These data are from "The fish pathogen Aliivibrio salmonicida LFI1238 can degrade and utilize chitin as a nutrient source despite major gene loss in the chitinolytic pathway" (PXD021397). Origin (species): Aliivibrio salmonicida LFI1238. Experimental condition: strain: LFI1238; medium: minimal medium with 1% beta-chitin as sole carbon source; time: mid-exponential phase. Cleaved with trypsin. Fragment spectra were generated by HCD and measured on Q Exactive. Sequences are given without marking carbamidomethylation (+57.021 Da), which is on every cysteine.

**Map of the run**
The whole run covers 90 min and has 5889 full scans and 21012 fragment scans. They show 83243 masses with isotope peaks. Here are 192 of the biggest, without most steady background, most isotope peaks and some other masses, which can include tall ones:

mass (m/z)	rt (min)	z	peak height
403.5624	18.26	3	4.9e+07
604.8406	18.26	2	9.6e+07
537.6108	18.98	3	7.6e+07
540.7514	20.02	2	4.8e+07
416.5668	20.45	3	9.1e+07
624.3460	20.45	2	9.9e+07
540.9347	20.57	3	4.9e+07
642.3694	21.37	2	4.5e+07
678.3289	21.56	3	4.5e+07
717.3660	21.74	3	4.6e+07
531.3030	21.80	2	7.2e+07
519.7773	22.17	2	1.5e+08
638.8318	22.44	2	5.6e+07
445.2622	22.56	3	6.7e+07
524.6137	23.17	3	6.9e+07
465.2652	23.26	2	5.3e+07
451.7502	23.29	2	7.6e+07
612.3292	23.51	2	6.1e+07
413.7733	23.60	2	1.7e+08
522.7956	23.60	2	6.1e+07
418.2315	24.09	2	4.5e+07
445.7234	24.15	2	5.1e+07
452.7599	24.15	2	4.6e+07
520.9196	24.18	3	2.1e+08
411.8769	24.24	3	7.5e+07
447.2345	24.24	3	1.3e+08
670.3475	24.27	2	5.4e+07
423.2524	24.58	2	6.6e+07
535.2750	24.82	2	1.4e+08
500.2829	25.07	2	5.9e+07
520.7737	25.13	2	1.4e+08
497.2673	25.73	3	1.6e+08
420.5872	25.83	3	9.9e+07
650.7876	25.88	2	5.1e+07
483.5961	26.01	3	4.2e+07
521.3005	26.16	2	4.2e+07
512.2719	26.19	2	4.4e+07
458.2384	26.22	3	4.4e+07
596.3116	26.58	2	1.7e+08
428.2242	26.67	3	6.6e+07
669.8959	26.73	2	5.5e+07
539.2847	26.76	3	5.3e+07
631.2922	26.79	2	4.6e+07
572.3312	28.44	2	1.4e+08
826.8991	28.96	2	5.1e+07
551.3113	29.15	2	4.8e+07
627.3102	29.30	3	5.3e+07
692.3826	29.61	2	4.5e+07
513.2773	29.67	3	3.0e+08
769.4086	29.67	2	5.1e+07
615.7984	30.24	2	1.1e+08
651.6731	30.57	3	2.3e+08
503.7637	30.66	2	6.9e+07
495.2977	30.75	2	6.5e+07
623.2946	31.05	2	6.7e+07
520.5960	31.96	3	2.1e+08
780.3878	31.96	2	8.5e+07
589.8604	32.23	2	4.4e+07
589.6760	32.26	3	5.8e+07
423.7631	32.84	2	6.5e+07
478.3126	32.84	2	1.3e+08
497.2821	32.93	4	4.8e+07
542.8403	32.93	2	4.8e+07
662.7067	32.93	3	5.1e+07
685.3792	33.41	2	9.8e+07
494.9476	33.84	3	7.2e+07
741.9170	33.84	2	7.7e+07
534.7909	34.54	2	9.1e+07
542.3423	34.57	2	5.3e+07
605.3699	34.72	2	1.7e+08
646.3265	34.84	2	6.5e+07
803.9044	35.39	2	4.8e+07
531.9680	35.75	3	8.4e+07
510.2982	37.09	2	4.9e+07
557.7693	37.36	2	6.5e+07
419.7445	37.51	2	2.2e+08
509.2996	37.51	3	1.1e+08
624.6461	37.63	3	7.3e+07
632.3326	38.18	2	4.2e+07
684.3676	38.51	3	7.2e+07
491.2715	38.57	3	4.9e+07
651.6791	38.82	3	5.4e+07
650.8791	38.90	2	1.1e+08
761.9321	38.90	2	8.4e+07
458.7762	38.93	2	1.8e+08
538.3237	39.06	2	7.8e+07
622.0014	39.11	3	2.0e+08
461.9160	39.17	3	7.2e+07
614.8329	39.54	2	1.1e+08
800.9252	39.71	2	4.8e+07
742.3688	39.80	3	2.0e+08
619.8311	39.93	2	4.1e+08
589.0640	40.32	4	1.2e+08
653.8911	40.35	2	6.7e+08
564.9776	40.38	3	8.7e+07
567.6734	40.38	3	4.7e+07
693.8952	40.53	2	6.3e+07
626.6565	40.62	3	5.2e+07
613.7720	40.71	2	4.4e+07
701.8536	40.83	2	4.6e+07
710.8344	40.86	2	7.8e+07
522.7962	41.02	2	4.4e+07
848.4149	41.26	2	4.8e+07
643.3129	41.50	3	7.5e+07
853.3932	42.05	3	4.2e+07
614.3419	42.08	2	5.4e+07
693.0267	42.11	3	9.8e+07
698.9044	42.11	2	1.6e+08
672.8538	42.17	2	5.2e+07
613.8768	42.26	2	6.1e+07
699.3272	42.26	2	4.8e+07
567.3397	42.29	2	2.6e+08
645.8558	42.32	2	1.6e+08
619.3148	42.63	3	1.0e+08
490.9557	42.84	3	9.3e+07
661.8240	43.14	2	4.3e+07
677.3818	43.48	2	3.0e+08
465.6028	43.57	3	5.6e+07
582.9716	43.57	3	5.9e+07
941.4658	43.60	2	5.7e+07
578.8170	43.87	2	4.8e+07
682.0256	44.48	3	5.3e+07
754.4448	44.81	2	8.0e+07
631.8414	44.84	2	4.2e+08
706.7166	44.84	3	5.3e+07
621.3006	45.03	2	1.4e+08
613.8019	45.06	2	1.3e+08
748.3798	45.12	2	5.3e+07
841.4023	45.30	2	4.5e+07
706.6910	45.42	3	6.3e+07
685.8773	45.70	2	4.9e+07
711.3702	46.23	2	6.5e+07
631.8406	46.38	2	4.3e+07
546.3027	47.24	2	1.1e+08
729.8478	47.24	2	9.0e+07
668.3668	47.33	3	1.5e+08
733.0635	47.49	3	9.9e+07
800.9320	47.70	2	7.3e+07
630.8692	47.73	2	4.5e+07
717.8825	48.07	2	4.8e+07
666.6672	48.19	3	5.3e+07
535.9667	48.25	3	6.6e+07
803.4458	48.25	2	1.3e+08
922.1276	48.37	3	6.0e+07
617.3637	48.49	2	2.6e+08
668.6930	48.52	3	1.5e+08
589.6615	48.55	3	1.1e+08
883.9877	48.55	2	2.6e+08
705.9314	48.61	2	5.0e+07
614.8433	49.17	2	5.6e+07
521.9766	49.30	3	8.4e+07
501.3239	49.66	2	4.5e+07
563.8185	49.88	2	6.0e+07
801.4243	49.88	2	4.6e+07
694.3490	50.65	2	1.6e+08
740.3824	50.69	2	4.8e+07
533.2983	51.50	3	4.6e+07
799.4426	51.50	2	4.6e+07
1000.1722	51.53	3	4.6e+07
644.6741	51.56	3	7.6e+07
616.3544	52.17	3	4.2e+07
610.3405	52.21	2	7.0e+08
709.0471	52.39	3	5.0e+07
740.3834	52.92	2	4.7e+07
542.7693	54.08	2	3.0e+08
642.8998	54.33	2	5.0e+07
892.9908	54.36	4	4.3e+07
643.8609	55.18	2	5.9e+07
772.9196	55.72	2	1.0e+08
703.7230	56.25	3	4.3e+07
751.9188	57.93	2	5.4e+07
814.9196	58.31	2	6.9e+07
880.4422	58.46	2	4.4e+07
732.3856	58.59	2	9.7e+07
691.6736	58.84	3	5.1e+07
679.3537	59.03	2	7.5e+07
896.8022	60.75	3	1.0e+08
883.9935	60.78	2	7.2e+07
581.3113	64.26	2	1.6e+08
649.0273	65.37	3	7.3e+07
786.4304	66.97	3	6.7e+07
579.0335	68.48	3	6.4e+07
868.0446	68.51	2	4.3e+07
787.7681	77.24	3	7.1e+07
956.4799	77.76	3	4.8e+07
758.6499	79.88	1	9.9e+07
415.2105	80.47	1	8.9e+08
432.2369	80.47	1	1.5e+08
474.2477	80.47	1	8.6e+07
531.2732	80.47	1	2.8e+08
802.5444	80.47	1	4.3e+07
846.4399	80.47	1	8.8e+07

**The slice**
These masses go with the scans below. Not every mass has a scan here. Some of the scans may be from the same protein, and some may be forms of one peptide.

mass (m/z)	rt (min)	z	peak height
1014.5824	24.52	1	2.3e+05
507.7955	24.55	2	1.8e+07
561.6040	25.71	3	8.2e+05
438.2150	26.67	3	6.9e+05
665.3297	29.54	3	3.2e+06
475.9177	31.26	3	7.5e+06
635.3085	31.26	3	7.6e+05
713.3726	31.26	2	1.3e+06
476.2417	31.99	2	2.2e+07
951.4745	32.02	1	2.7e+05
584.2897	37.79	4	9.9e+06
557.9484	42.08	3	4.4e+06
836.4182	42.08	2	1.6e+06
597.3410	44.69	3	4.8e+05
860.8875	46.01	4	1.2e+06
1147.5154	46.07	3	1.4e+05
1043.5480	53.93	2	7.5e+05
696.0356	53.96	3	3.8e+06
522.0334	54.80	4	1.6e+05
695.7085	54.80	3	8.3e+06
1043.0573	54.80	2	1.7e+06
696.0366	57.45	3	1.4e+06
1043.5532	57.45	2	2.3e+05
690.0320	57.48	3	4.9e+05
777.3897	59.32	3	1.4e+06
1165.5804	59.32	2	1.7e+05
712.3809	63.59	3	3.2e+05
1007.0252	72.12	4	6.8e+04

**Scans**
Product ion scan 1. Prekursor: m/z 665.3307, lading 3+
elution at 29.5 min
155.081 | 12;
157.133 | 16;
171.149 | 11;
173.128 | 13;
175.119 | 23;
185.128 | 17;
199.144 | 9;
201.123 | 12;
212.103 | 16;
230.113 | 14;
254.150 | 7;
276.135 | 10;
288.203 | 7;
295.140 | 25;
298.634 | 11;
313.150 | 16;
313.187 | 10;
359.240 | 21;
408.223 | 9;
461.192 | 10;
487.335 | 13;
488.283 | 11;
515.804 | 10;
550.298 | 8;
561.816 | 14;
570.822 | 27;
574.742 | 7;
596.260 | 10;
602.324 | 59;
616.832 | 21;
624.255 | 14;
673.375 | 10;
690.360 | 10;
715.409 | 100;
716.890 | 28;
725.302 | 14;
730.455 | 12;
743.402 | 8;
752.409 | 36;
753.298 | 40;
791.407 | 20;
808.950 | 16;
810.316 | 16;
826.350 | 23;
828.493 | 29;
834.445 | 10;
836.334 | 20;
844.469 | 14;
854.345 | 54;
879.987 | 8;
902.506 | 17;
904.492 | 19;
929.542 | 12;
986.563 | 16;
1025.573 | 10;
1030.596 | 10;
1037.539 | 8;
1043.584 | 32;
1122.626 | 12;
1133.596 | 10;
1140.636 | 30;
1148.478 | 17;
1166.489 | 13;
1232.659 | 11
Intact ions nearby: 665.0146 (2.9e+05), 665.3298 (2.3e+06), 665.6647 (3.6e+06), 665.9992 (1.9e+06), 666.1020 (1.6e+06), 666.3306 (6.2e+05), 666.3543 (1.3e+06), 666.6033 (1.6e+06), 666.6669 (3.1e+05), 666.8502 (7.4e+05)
Shortlist:
- SRGCYETPGGTIINEALR | 99%
Annotated peaks: y6 (715.41), y5 (602.32), b7 (854.35), b6 (753.30), y10 (1043.58), y11 (1140.64), y7 (828.49), y11^2 (570.82), a7 (826.35), y1 (175.12), y3 (359.24), b7-18 (836.33), b11-18 (1148.48), internal-AL (185.13), internal-PGG (212.10), internal-TPGG (313.15), internal-AL-28 (157.13), y9 (986.56), b5 (624.26), y11-18^2 (561.82), a6 (725.30), b11 (1166.49), y11-18 (1122.63), internal-PG (155.08), y8 (929.54), y4 (488.28), b4 (461.19), y10-18 (1025.57), a5 (596.26), y2 (288.20), b11-18^2 (574.74)

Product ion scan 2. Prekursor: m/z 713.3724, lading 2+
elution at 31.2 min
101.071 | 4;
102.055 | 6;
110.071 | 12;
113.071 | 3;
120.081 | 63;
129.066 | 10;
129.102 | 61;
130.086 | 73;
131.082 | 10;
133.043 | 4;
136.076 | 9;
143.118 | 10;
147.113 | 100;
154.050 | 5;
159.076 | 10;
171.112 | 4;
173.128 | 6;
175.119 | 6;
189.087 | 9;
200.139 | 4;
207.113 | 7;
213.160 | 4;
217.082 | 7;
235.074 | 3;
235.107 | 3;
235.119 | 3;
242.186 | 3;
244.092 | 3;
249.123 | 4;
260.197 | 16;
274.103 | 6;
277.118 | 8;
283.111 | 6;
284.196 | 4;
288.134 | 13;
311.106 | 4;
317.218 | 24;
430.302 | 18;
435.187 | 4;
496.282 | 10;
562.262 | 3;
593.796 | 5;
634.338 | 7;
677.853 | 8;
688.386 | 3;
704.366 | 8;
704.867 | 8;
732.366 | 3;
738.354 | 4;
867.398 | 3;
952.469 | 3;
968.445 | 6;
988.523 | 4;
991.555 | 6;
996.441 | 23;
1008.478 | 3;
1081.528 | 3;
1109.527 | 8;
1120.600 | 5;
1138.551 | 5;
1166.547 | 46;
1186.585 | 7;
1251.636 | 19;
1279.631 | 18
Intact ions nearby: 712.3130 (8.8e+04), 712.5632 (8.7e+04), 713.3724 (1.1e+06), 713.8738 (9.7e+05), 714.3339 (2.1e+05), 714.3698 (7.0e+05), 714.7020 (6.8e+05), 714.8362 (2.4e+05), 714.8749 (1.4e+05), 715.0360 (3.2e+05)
Shortlist:
- ASFEFREELGIK | 99%
Annotated peaks: y1 (147.11), y1-17 (130.09), imm(F) (120.08), y1-18 (129.10), b10 (1166.55), y3 (317.22), b8 (996.44), a11 (1251.64), b11 (1279.63), y4 (430.30), y2 (260.20), b3-18 (288.13), a2 (131.08), b2 (159.08), y8^2 (496.28), internal-LG-28 (143.12), b9 (1109.53), p-18^2+i (704.87), y11^2 (677.85), p-18^2 (704.37), internal-FE (277.12), internal-SF-28 (207.11), y10^2 (634.34), a8 (968.45), y8 (991.56), imm(E) (102.06), y9 (1120.60), a10 (1138.55), internal-LG (171.11), b6 (738.35), internal-LGI (284.20), internal-FE-28 (249.12), b4 (435.19), b7 (867.40), y6 (688.39), internal-SF (235.11), y2-18 (242.19), internal-EFRE (562.26), a9 (1081.53)

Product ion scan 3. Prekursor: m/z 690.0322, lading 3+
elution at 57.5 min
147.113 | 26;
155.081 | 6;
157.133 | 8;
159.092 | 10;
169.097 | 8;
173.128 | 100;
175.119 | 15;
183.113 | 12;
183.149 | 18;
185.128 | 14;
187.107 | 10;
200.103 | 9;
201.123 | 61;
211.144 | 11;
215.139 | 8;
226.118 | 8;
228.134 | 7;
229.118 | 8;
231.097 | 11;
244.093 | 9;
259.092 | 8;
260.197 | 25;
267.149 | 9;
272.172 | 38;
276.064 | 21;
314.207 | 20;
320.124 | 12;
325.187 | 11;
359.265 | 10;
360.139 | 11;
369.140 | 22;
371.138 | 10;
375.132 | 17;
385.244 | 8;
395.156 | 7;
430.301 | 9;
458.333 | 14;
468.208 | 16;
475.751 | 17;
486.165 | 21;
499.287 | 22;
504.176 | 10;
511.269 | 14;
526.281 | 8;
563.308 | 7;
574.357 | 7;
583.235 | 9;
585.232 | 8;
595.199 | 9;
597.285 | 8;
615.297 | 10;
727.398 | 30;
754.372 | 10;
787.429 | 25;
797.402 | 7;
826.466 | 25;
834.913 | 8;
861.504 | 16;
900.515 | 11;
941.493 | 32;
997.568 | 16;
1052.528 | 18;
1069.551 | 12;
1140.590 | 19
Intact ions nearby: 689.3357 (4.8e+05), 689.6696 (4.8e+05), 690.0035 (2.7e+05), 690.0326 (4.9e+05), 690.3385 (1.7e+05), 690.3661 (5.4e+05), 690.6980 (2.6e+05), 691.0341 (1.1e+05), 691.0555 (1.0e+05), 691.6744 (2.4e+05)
Shortlist:
- SILAATEELAQDVN[-17.0265]GDVVIK | 70%
Annotated peaks: a2 (173.13), b2 (201.12), y9 (941.49), y7 (727.40), y1 (147.11), y8 (826.47), y2 (260.20), internal-DVN[-17.0265]G (369.14), b3 (314.21), y11 (1140.59), y10-17 (1052.53), internal-LA (185.13), y4 (458.33), y10 (1069.55), b2-18 (183.11), internal-TE (231.10), internal-TEE (360.14), y3 (359.27), internal-AQ (200.10), internal-QD (244.09), internal-EE (259.09), b4 (385.24), internal-LA-28 (157.13), b8-18 (797.40)

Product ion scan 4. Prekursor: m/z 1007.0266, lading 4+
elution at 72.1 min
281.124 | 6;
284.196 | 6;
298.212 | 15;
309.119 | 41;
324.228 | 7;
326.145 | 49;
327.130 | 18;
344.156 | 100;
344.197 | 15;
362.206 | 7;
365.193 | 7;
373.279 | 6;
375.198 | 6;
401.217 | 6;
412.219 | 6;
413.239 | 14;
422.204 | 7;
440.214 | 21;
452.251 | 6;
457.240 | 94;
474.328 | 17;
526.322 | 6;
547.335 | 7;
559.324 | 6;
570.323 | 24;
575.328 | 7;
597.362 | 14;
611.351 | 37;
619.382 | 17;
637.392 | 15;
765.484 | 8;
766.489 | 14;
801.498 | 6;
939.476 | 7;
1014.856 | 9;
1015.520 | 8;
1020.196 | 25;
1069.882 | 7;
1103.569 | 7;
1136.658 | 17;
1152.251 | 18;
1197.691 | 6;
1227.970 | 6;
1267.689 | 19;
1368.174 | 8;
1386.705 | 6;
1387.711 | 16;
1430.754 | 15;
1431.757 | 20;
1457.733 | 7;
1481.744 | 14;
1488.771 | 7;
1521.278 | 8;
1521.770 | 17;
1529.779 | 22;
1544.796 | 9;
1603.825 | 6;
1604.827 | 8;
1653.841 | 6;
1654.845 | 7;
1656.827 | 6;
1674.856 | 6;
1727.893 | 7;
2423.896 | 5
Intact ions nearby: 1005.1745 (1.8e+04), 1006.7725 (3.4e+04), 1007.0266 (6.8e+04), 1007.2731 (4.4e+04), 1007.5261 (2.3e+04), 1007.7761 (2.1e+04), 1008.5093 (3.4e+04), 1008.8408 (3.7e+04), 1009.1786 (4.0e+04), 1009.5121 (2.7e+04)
Shortlist: no peptide assigned

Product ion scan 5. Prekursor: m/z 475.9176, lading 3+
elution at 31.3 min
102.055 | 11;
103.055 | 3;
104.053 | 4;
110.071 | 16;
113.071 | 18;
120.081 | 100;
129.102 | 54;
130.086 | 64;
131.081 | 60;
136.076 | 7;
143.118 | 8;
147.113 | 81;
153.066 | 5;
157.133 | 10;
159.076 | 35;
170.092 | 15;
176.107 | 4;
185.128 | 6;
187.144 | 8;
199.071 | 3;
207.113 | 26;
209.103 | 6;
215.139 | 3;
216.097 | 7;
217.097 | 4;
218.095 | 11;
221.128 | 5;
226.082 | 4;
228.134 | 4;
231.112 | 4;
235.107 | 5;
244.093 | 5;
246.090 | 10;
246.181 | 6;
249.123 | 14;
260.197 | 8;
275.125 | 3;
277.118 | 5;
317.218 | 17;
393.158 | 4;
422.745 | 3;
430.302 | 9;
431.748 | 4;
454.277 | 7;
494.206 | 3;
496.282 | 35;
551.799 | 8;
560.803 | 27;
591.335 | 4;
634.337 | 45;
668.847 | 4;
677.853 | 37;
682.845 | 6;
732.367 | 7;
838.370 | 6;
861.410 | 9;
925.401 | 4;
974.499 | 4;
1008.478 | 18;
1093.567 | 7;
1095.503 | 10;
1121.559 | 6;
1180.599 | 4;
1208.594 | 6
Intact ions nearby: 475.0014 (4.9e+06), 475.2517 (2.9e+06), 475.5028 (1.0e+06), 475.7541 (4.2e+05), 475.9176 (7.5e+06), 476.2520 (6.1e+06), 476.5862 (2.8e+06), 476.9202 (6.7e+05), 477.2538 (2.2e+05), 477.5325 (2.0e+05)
The same neutral mass as scan 2, at another charge and at about the same time. The peaks in common include scan 2's b2, y1, y2, y3, y4, y8^2, y10^2 and y11^2.
Shortlist:
- ASFEFREELGIK | 99%
Annotated peaks: imm(F) (120.08), y1 (147.11), y1-17 (130.09), a2 (131.08), y1-18 (129.10), y10^2 (634.34), y11^2 (677.85), y8^2 (496.28), b2 (159.08), y9^2 (560.80), internal-SF-28 (207.11), y3 (317.22), internal-FE-28 (249.12), imm(E) (102.06), y4 (430.30), y2 (260.20), y9-18^2 (551.80), internal-SF (235.11), internal-FE (277.12), y11-18^2 (668.85), internal-SF-18 (217.10), y7^2 (422.75)
Another precursor seems to contribute: NMFTIALNEGTLHHAVK (4+, m/z 474.75): b2 (246.09), y2 (246.18), b3 (393.16), y4 (454.28), b4 (494.21), y5 (591.34)

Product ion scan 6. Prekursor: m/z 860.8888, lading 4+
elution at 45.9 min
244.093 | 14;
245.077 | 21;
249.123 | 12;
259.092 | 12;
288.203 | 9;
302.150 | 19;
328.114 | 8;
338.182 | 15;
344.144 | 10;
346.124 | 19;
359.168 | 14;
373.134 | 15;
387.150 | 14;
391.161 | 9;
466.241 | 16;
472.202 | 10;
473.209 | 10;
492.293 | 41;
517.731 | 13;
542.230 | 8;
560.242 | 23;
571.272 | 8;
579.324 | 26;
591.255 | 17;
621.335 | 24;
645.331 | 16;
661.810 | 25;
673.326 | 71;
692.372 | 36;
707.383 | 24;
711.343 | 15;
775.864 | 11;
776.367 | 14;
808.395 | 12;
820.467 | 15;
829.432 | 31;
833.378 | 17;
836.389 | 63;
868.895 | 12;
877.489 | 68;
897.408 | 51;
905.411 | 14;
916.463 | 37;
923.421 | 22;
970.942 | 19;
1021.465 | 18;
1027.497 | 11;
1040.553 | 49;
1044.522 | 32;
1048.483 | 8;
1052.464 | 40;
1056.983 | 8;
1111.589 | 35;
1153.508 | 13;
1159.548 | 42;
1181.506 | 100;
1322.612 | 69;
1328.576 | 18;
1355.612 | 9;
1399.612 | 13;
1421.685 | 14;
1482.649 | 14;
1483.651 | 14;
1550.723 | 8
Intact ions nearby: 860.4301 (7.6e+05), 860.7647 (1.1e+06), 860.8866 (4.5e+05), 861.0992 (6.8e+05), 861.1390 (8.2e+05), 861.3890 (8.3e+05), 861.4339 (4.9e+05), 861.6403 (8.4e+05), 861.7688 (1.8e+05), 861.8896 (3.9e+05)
Shortlist:
- RSDNSLYSEEFATFGADEVYDQSHAEGFIR | 99%
Annotated peaks: b10 (1181.51), b6 (673.33), y11 (1322.61), b7 (836.39), y16^2 (897.41), y10 (1159.55), y4 (492.29), b9 (1052.46), y8 (916.46), y6 (692.37), y9 (1044.52), y7 (829.43), y11^2 (661.81), y5 (621.34), b5 (560.24), b8 (923.42), internal-DE (245.08), internal-SEE (346.12), y17^2 (970.94), b11 (1328.58), y18^2 (1021.47), b10^2 (591.26), y14^2 (833.38), a6 (645.33), internal-GADE (373.13), y12^2 (711.34), b3 (359.17), y12 (1421.69), b13-18+i (1483.65), y13^2+i (776.37), b8-18 (905.41), b13-18 (1482.65), internal-DQ (244.09), a10 (1153.51), b12 (1399.61), b9-18^2 (517.73), a7 (808.40), y15^2 (868.90), internal-EE (259.09), internal-TF (249.12), y9-17 (1027.50), y13^2 (775.86), internal-DEV (344.14), b4 (473.21), y2 (288.20), internal-FGAD (391.16), b5-18 (542.23), y10-18^2 (571.27), y19^2 (1056.98), y13 (1550.72), internal-SEE-18 (328.11)

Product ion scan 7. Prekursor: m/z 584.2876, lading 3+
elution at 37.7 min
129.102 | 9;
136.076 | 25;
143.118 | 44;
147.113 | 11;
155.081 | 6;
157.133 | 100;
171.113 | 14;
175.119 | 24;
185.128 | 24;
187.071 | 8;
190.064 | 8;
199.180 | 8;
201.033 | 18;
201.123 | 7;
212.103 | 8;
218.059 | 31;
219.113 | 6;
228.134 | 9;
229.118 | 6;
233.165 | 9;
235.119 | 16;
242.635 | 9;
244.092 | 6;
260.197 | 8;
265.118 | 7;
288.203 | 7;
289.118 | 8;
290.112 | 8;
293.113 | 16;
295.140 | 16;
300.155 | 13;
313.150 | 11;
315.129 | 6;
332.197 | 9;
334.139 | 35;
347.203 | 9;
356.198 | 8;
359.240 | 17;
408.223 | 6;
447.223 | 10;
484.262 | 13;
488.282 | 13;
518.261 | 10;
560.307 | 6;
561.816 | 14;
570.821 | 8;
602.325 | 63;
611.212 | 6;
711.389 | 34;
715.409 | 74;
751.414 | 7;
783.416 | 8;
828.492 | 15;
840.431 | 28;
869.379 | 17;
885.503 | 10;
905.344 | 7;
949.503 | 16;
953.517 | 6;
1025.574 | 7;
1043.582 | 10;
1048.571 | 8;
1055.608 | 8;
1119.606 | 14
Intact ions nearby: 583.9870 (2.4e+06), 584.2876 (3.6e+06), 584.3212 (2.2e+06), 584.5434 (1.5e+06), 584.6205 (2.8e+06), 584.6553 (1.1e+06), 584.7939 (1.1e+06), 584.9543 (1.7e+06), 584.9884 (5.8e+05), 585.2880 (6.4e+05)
Compared with scan 1, this peptide measures about 243.13 Da lighter. Shared peaks include scan 1's y2, y3, y4, y5, y6, y7, y10 and y11^2. Moved by the same mass: that scan's b4 to 218.06 (b2 here), b7 to 611.21 (b5 here).
Shortlist:
- GCYETPGGTIINEALR | 99%
Annotated peaks: y6 (715.41), y5 (602.33), b2 (218.06), imm(Y) (136.08), y1 (175.12), y3 (359.24), y7 (828.49), y11-18^2 (561.82), y4 (488.28), internal-TPGG (313.15), y10 (1043.58), a2 (190.06), internal-PGG (212.10), y11^2 (570.82), b9-18 (905.34), y2 (288.20), y10-18 (1025.57), b5 (611.21), internal-NEA (315.13)
Another precursor seems to contribute: GLINDPHLDGSFDIEGGLHTAR (4+, m/z 584.29): b2 (171.11), y3 (347.20), y4 (484.26), y7 (711.39), y8 (840.43), y9 (953.52)

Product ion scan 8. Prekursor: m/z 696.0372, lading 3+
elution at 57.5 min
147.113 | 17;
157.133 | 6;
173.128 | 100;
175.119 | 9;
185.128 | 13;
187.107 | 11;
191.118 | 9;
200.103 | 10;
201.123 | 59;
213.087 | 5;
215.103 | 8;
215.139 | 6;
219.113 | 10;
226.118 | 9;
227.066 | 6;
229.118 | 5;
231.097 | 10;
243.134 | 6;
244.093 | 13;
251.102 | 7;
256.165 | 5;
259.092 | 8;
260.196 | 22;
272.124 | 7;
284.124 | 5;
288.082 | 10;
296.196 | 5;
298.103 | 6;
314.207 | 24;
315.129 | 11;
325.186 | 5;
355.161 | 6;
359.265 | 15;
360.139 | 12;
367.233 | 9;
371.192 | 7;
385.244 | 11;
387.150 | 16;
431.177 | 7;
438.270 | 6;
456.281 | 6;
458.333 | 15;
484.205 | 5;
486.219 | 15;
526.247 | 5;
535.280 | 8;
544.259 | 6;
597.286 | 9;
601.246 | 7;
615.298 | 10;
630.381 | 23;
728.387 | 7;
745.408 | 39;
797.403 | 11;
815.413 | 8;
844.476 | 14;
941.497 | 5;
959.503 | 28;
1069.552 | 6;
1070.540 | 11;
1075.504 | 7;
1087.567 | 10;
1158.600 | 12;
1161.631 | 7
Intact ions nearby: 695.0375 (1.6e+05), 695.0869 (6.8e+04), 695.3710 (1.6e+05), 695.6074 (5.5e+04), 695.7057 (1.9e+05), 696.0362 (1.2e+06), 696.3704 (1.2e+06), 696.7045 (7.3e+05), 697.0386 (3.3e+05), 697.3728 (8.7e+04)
Shortlist:
- SILAATEELAQDVN[+0.9840]GDVVIK | 99%
Annotated peaks: a2 (173.13), b2 (201.12), y7 (745.41), y9 (959.50), b3 (314.21), y6 (630.38), y2 (260.20), y1 (147.11), internal-DVN[+0.9840]G (387.15), y4 (458.33), y3 (359.27), y8 (844.48), internal-QD (244.09), internal-LA (185.13), internal-TEE (360.14), y11 (1158.60), internal-AQD (315.13), b8-18 (797.40), y10-17 (1070.54), b4 (385.24), internal-DV-28 (187.11), internal-N[+0.9840]GD (288.08), internal-AQ (200.10), internal-TE (231.10), y10 (1087.57), b4-18 (367.23), internal-DV (215.10), b8 (815.41), internal-EE (259.09), y10-18^2 (535.28), y7-17 (728.39), internal-VN[+0.9840]G (272.12), internal-GDVV (371.19), internal-ATEE (431.18), internal-LA-28 (157.13), internal-EL-28 (215.14), b5-18 (438.27), b5 (456.28), internal-EL (243.13), y10-18 (1069.55), b3-18 (296.20), y9-18 (941.50), internal-LAA (256.17), internal-TE-18 (213.09)

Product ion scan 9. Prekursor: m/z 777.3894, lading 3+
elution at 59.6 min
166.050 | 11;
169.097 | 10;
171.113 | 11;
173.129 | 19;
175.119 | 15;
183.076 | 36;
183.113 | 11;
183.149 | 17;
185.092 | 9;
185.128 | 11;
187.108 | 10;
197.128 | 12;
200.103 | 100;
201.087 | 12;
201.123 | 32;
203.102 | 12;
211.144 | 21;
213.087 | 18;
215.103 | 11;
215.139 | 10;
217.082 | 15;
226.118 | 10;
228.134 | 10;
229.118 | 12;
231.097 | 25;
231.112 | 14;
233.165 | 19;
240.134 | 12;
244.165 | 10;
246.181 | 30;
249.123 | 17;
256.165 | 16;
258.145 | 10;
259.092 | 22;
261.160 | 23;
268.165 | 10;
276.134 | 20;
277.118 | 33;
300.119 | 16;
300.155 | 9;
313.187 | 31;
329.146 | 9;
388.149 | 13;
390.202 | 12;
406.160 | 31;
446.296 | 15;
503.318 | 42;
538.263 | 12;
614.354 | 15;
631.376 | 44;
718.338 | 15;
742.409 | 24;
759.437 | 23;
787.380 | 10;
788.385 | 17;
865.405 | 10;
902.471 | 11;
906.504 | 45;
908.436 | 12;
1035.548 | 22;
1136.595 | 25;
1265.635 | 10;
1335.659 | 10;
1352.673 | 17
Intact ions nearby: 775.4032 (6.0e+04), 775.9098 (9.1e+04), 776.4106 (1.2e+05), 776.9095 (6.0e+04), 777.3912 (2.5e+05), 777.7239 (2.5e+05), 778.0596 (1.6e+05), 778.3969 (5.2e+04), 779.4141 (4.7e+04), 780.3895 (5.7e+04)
Shortlist:
- AQLFEEFLSETEFQQGSIVK | 99%
Annotated peaks: b2 (200.10), y8 (906.50), y6 (631.38), y5 (503.32), b2-17 (183.08), internal-FE (277.12), internal-LS (201.12), b3 (313.19), internal-FEE (406.16), y2 (246.18), y10 (1136.60), internal-ET (231.10), y7-17 (742.41), y7 (759.44), internal-LF (261.16), y9 (1035.55), internal-EE (259.09), internal-FQ (276.13), internal-LF-28 (233.17), internal-LS-28 (173.13), internal-ET-18 (213.09), y12 (1352.67), internal-FE-28 (249.12), y4 (446.30), internal-SE (217.08), y6-17 (614.35), b6 (718.34), internal-FEE-18 (388.15), internal-ET-28 (203.10), internal-GSI-18 (240.13), internal-LFE (390.20), internal-LS-18 (183.11), y11 (1265.64), b7 (865.41), internal-GSI (258.15), y4-17^2 (215.14)

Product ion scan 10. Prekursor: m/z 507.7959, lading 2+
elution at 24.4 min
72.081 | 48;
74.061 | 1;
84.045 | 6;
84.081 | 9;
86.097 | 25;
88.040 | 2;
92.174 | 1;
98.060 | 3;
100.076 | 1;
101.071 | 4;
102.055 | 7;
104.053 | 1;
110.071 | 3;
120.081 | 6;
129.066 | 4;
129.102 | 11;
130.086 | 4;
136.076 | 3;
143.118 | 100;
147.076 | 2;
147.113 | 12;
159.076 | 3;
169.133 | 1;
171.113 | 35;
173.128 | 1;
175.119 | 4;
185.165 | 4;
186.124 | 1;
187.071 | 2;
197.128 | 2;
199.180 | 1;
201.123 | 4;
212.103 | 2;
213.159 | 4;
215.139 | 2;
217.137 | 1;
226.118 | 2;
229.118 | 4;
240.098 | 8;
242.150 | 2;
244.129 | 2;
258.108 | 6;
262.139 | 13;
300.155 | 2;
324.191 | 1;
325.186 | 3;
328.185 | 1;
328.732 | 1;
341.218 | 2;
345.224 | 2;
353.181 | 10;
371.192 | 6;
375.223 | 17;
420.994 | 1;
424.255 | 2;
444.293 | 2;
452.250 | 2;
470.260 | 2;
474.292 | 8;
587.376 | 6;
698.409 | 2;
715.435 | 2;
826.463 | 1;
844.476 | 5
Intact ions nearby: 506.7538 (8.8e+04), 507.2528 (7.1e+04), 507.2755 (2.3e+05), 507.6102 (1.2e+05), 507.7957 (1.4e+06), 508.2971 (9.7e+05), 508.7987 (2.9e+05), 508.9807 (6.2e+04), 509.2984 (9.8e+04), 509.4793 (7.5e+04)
Shortlist:
- AVEQLVLDK | 99%
Annotated peaks: a2 (143.12), imm(V) (72.08), b2 (171.11), imm(L/I) (86.10), y3 (375.22), y2 (262.14), y1 (147.11), y1-18 (129.10), internal-EQL-18 (353.18), imm(K-17) (84.08), y4 (474.29), internal-EQ-18 (240.10), imm(E) (102.06), imm(E-18) (84.05), y5 (587.38), internal-EQL (371.19), internal-EQ (258.11), y7 (844.48), y1-17 (130.09), internal-VE (229.12), internal-VE-28 (201.12), internal-LV (213.16), internal-LV-28 (185.17), imm(Q) (101.07), y6 (715.44), imm(D) (88.04), internal-QLV (341.22), internal-VEQL (470.26), y6-17 (698.41), internal-QL (242.15), y2-18 (244.13), b3 (300.16), y7-18 (826.46), internal-VLD (328.19)

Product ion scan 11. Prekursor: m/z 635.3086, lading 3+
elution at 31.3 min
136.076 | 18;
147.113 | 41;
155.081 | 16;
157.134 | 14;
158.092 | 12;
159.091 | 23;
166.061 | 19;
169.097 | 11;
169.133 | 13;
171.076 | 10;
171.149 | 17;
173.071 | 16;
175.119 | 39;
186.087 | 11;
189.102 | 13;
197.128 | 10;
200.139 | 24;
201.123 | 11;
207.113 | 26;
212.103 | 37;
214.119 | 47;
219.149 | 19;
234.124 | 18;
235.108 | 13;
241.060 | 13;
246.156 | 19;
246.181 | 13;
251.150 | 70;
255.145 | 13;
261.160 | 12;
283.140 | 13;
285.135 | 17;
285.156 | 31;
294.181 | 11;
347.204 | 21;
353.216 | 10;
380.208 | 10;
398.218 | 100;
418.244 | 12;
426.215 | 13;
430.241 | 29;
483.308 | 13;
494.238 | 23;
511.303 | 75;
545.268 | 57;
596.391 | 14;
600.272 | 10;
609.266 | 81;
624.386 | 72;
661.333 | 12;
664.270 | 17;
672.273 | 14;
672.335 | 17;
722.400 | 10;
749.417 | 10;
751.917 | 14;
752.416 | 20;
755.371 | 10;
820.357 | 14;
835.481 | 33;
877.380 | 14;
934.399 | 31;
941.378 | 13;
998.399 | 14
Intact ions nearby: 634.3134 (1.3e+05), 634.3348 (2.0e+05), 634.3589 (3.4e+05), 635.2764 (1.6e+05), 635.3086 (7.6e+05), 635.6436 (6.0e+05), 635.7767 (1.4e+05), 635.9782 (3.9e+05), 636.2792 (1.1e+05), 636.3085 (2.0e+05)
Shortlist: none found

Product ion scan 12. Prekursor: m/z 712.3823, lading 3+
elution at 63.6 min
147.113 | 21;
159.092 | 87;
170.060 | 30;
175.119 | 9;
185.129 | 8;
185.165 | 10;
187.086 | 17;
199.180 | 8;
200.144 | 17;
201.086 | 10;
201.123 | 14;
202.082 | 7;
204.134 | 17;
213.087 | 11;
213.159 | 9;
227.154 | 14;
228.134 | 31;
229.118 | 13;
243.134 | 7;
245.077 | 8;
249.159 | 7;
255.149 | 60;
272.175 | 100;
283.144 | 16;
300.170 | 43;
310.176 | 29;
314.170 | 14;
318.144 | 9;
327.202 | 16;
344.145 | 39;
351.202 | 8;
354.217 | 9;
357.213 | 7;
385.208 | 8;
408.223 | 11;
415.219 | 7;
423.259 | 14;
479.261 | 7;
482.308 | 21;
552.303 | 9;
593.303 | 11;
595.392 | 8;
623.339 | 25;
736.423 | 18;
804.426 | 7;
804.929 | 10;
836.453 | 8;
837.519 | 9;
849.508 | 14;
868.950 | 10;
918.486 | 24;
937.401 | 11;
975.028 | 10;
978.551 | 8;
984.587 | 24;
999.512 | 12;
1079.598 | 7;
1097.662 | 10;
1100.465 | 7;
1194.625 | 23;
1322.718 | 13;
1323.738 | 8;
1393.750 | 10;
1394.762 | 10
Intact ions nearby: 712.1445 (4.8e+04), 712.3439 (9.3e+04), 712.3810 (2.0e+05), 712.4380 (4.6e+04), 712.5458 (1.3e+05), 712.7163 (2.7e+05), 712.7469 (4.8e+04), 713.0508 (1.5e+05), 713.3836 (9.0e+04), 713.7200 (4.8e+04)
Shortlist:
- WLVEDVAKDTELLAELYK | 99%
Annotated peaks: a2 (272.18), imm(W) (159.09), b2 (300.17), internal-VED (344.15), y2 (310.18), y5 (623.34), y16^2 (918.49), y10 (1194.63), y1 (147.11), y6 (736.42), internal-VE-28 (201.12), y3 (423.26), y7 (849.51), internal-LAE (314.17), internal-VE (229.12), y11 (1322.72), internal-AE (201.09), internal-LV-28 (185.17), y14^2+i (804.93), y12+i (1394.76), y12 (1393.75), y17^2 (975.03), y15^2 (868.95), internal-LV (213.16), y4 (552.30), internal-LA (185.13), y8 (978.55), internal-ED (245.08), y14^2 (804.43), y9 (1079.60), internal-EL (243.13)
Another precursor seems to contribute: LKDLPDPGYIAESLSQTINSAGWYDNDNAGFGK (5+, m/z 712.14): y2 (204.13), y3 (351.20), b3 (357.21), y4 (408.22), y5 (479.26), y6 (593.30), b8 (836.45), y9 (937.40), b9 (999.51), y10 (1100.47)

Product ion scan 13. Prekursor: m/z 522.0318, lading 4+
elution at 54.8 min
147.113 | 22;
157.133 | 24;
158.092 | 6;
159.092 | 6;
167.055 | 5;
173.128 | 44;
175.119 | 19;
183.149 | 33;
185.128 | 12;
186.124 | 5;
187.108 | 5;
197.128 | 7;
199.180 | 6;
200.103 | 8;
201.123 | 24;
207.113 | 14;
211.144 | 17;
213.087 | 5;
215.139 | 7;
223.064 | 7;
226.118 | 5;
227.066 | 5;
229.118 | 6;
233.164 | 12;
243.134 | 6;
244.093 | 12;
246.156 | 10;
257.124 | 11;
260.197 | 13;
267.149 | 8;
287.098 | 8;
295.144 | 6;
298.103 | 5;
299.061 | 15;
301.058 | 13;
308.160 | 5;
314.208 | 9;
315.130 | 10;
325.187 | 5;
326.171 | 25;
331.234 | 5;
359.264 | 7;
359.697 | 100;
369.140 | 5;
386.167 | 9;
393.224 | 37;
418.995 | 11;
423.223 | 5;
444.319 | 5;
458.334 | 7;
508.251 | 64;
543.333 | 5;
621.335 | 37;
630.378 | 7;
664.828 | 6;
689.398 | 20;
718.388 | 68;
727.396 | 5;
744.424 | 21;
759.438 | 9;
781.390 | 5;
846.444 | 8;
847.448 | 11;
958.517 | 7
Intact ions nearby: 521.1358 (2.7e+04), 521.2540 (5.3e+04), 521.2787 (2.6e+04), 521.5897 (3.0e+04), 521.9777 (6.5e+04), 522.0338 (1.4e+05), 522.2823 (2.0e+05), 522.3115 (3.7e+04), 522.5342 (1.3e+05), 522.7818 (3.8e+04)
Against scan 8, this peptide measures about 0.99 Da lighter. Shared peaks include scan 8's b2, b3, y1, y2, y3, y4 and y6. Shifted by that mass: that scan's y7 to 744.42, y9 to 958.52.
Shortlist:
- SILAATEELAQDVNGDVVIK | 90%
Annotated peaks: a2 (173.13), b2 (201.12), y1 (147.11), y7 (744.42), y2 (260.20), b3 (314.21), y6 (630.38), y3 (359.26), y9 (958.52), y4 (458.33), y7-17 (727.40)

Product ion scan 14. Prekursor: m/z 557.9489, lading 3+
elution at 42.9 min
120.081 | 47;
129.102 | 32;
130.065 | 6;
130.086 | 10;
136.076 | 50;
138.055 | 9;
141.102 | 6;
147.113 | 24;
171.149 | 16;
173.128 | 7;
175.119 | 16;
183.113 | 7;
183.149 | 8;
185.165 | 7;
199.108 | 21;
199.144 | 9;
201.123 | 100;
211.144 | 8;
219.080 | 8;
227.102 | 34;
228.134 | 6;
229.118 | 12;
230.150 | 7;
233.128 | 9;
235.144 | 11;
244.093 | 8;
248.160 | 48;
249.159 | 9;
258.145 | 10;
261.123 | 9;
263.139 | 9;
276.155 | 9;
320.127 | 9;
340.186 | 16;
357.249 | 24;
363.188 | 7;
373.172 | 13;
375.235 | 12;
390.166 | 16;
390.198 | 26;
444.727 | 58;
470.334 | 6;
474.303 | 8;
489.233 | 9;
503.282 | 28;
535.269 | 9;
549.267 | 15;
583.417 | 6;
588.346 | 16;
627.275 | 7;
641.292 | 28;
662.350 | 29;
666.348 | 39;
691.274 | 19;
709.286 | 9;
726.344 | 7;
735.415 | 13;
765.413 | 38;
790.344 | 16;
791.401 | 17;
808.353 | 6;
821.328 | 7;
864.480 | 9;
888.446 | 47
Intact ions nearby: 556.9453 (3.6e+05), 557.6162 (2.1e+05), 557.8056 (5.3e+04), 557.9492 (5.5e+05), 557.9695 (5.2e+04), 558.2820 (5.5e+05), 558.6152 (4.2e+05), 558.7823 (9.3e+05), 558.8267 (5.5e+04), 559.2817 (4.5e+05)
Shortlist:
- AM[+15.9949]TPYEVVVYLNEK | 99%
Annotated peaks: imm(Y) (136.08), y5 (666.35), y6 (765.41), y1-18 (129.10), y4 (503.28), y3 (390.20), y1 (147.11), b6-18 (691.27), internal-PYE (390.17), b7-18 (790.34), y3-17 (373.17), y2-18 (258.15), y1-17 (130.09), y7 (864.48), y2 (276.16), b3 (320.13), b6 (709.29), internal-PYEV (489.23), b2 (219.08), b7 (808.35)

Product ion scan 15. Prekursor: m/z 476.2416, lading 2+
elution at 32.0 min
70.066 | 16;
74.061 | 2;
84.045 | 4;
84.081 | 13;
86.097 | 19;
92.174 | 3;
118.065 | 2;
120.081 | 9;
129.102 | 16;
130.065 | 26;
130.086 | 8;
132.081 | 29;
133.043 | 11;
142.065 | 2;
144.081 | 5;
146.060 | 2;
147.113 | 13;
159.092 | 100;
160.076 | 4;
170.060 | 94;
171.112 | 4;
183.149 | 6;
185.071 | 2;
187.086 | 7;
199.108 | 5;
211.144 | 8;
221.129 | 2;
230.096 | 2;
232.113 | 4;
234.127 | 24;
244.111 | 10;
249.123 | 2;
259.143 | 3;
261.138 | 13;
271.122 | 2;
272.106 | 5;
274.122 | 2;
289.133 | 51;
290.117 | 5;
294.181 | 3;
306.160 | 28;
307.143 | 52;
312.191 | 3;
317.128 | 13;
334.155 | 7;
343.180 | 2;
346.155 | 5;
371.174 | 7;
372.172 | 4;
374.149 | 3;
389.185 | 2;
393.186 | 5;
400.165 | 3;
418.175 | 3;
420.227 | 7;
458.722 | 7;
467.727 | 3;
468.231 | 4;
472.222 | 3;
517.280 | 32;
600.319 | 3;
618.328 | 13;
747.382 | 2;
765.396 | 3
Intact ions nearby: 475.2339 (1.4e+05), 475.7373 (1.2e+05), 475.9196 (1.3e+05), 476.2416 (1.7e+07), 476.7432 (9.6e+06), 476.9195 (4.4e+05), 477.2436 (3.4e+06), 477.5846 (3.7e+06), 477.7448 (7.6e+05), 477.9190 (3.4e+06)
Shortlist:
- WFTPLCK | 99%
Annotated peaks: imm(W) (159.09), y2 (307.14), y2-18 (289.13), y4 (517.28), a2 (306.16), imm(L/I) (86.10), y1-18 (129.10), imm(P) (70.07), y5 (618.33), imm(K-17) (84.08), y1 (147.11), imm(C(cam)) (133.04), imm(F) (120.08), y1-17 (130.09), internal-PL (211.14), internal-PLC (371.17), b2 (334.16), y3 (420.23), internal-PL-28 (183.15), internal-TP (199.11), y2-17 (290.12), internal-TP-28 (171.11), y4^2 (259.14), y5-18 (600.32), internal-TPL-18 (294.18), y6 (765.40), p-17^2 (467.73), internal-TPLC (472.22), internal-TPL (312.19), internal-FT (249.12), imm(T) (74.06), y6-18 (747.38), internal-LC (274.12), internal-FT-28 (221.13)

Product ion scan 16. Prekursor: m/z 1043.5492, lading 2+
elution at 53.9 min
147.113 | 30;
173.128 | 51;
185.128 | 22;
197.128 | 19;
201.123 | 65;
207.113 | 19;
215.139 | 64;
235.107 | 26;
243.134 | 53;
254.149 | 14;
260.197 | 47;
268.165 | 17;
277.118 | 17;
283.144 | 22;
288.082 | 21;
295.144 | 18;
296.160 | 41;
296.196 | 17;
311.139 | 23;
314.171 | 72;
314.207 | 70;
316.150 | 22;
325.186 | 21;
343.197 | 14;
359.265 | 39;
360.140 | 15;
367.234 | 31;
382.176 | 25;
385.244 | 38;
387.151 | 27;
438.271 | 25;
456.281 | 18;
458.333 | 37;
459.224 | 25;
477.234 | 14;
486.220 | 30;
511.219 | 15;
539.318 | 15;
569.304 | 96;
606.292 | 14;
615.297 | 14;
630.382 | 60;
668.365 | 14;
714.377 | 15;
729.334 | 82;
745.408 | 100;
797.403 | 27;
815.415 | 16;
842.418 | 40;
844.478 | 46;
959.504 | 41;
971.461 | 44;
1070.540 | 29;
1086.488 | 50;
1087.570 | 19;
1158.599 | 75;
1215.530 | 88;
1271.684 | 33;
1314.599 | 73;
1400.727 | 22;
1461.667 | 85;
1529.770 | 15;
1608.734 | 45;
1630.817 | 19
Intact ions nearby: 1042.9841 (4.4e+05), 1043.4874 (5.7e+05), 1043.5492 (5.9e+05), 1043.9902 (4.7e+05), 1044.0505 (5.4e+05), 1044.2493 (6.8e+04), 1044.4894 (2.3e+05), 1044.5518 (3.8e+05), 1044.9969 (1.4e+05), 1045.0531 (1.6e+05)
Same neutral mass as scan 8, at another charge, but 4 min earlier. The peaks in common include scan 8's y3, y4, y6, y7, y8, y9, y10 and y11.
Shortlist:
- SILAATEELAQDVN[+0.9840]GDVVIK | 99%
Annotated peaks: y7 (745.41), y11 (1158.60), internal-ELA (314.17), b3 (314.21), b2 (201.12), internal-EL-28 (215.14), y6 (630.38), internal-EL (243.13), a2 (173.13), y2 (260.20), y8 (844.48), y9 (959.50), internal-ELA-18 (296.16), y16-18^2 (842.42), y3 (359.27), b4 (385.24), y4 (458.33), y12 (1271.68), b4-18 (367.23), y1 (147.11), y10-17 (1070.54), b8-18 (797.40), internal-DVN[+0.9840]G (387.15), b5-18 (438.27), y13 (1400.73), internal-LA (185.13), internal-N[+0.9840]GD (288.08), y15 (1630.82), y10 (1087.57), b5 (456.28), b3-18 (296.20), b8 (815.42), b6-18 (539.32), internal-TEE (360.14), y14 (1529.77), b7-18 (668.37)

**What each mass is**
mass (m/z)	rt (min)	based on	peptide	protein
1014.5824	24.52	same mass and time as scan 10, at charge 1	AVEQLVLDK	argG
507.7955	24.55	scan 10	AVEQLVLDK	argG
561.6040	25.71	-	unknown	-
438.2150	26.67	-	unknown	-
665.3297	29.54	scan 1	SRGCYETPGGTIINEALR	argG
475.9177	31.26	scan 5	ASFEFREELGIK	argG
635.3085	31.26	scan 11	unknown	-
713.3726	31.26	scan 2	ASFEFREELGIK	argG
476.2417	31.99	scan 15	WFTPLCK	argG
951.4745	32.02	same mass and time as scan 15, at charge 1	WFTPLCK	argG
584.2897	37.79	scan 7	GCYETPGGTIINEALR	argG
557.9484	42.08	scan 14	AM[+15.9949]TPYEVVVYLNEK	argG
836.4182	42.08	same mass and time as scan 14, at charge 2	AM[+15.9949]TPYEVVVYLNEK	argG
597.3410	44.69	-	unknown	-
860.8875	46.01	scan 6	RSDNSLYSEEFATFGADEVYDQSHAEGFIR	argG
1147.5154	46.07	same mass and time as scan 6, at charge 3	RSDNSLYSEEFATFGADEVYDQSHAEGFIR	argG
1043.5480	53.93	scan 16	SILAATEELAQDVN[+0.9840]GDVVIK	argG
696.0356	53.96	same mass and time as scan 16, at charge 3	SILAATEELAQDVN[+0.9840]GDVVIK	argG
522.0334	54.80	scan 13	SILAATEELAQDVNGDVVIK	argG
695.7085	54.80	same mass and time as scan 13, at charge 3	SILAATEELAQDVNGDVVIK	argG
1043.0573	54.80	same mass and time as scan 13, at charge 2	SILAATEELAQDVNGDVVIK	argG
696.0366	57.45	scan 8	SILAATEELAQDVN[+0.9840]GDVVIK	argG
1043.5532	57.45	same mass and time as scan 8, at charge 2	SILAATEELAQDVN[+0.9840]GDVVIK	argG
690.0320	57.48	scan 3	SILAATEELAQDVN[-17.0265]GDVVIK (uncertain)	argG, if the peptide is right
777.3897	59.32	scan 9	AQLFEEFLSETEFQQGSIVK	rpsA
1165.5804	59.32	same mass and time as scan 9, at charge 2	AQLFEEFLSETEFQQGSIVK	rpsA
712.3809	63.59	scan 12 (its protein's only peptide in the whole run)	WLVEDVAKDTELLAELYK	VSAL_I2591 (rests on one peptide)
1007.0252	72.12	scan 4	unknown	-

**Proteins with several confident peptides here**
- Scans 1, 2, 5, 6, 7, 8, 10, 13, 14, 15 and 16: 8 peptides of Argininosuccinate synthase (argG, B6EMN8). These scans cover residues 240-253, 274-312, 322-348 and 360-389 of its 403 residues. Scan 3 may belong here too.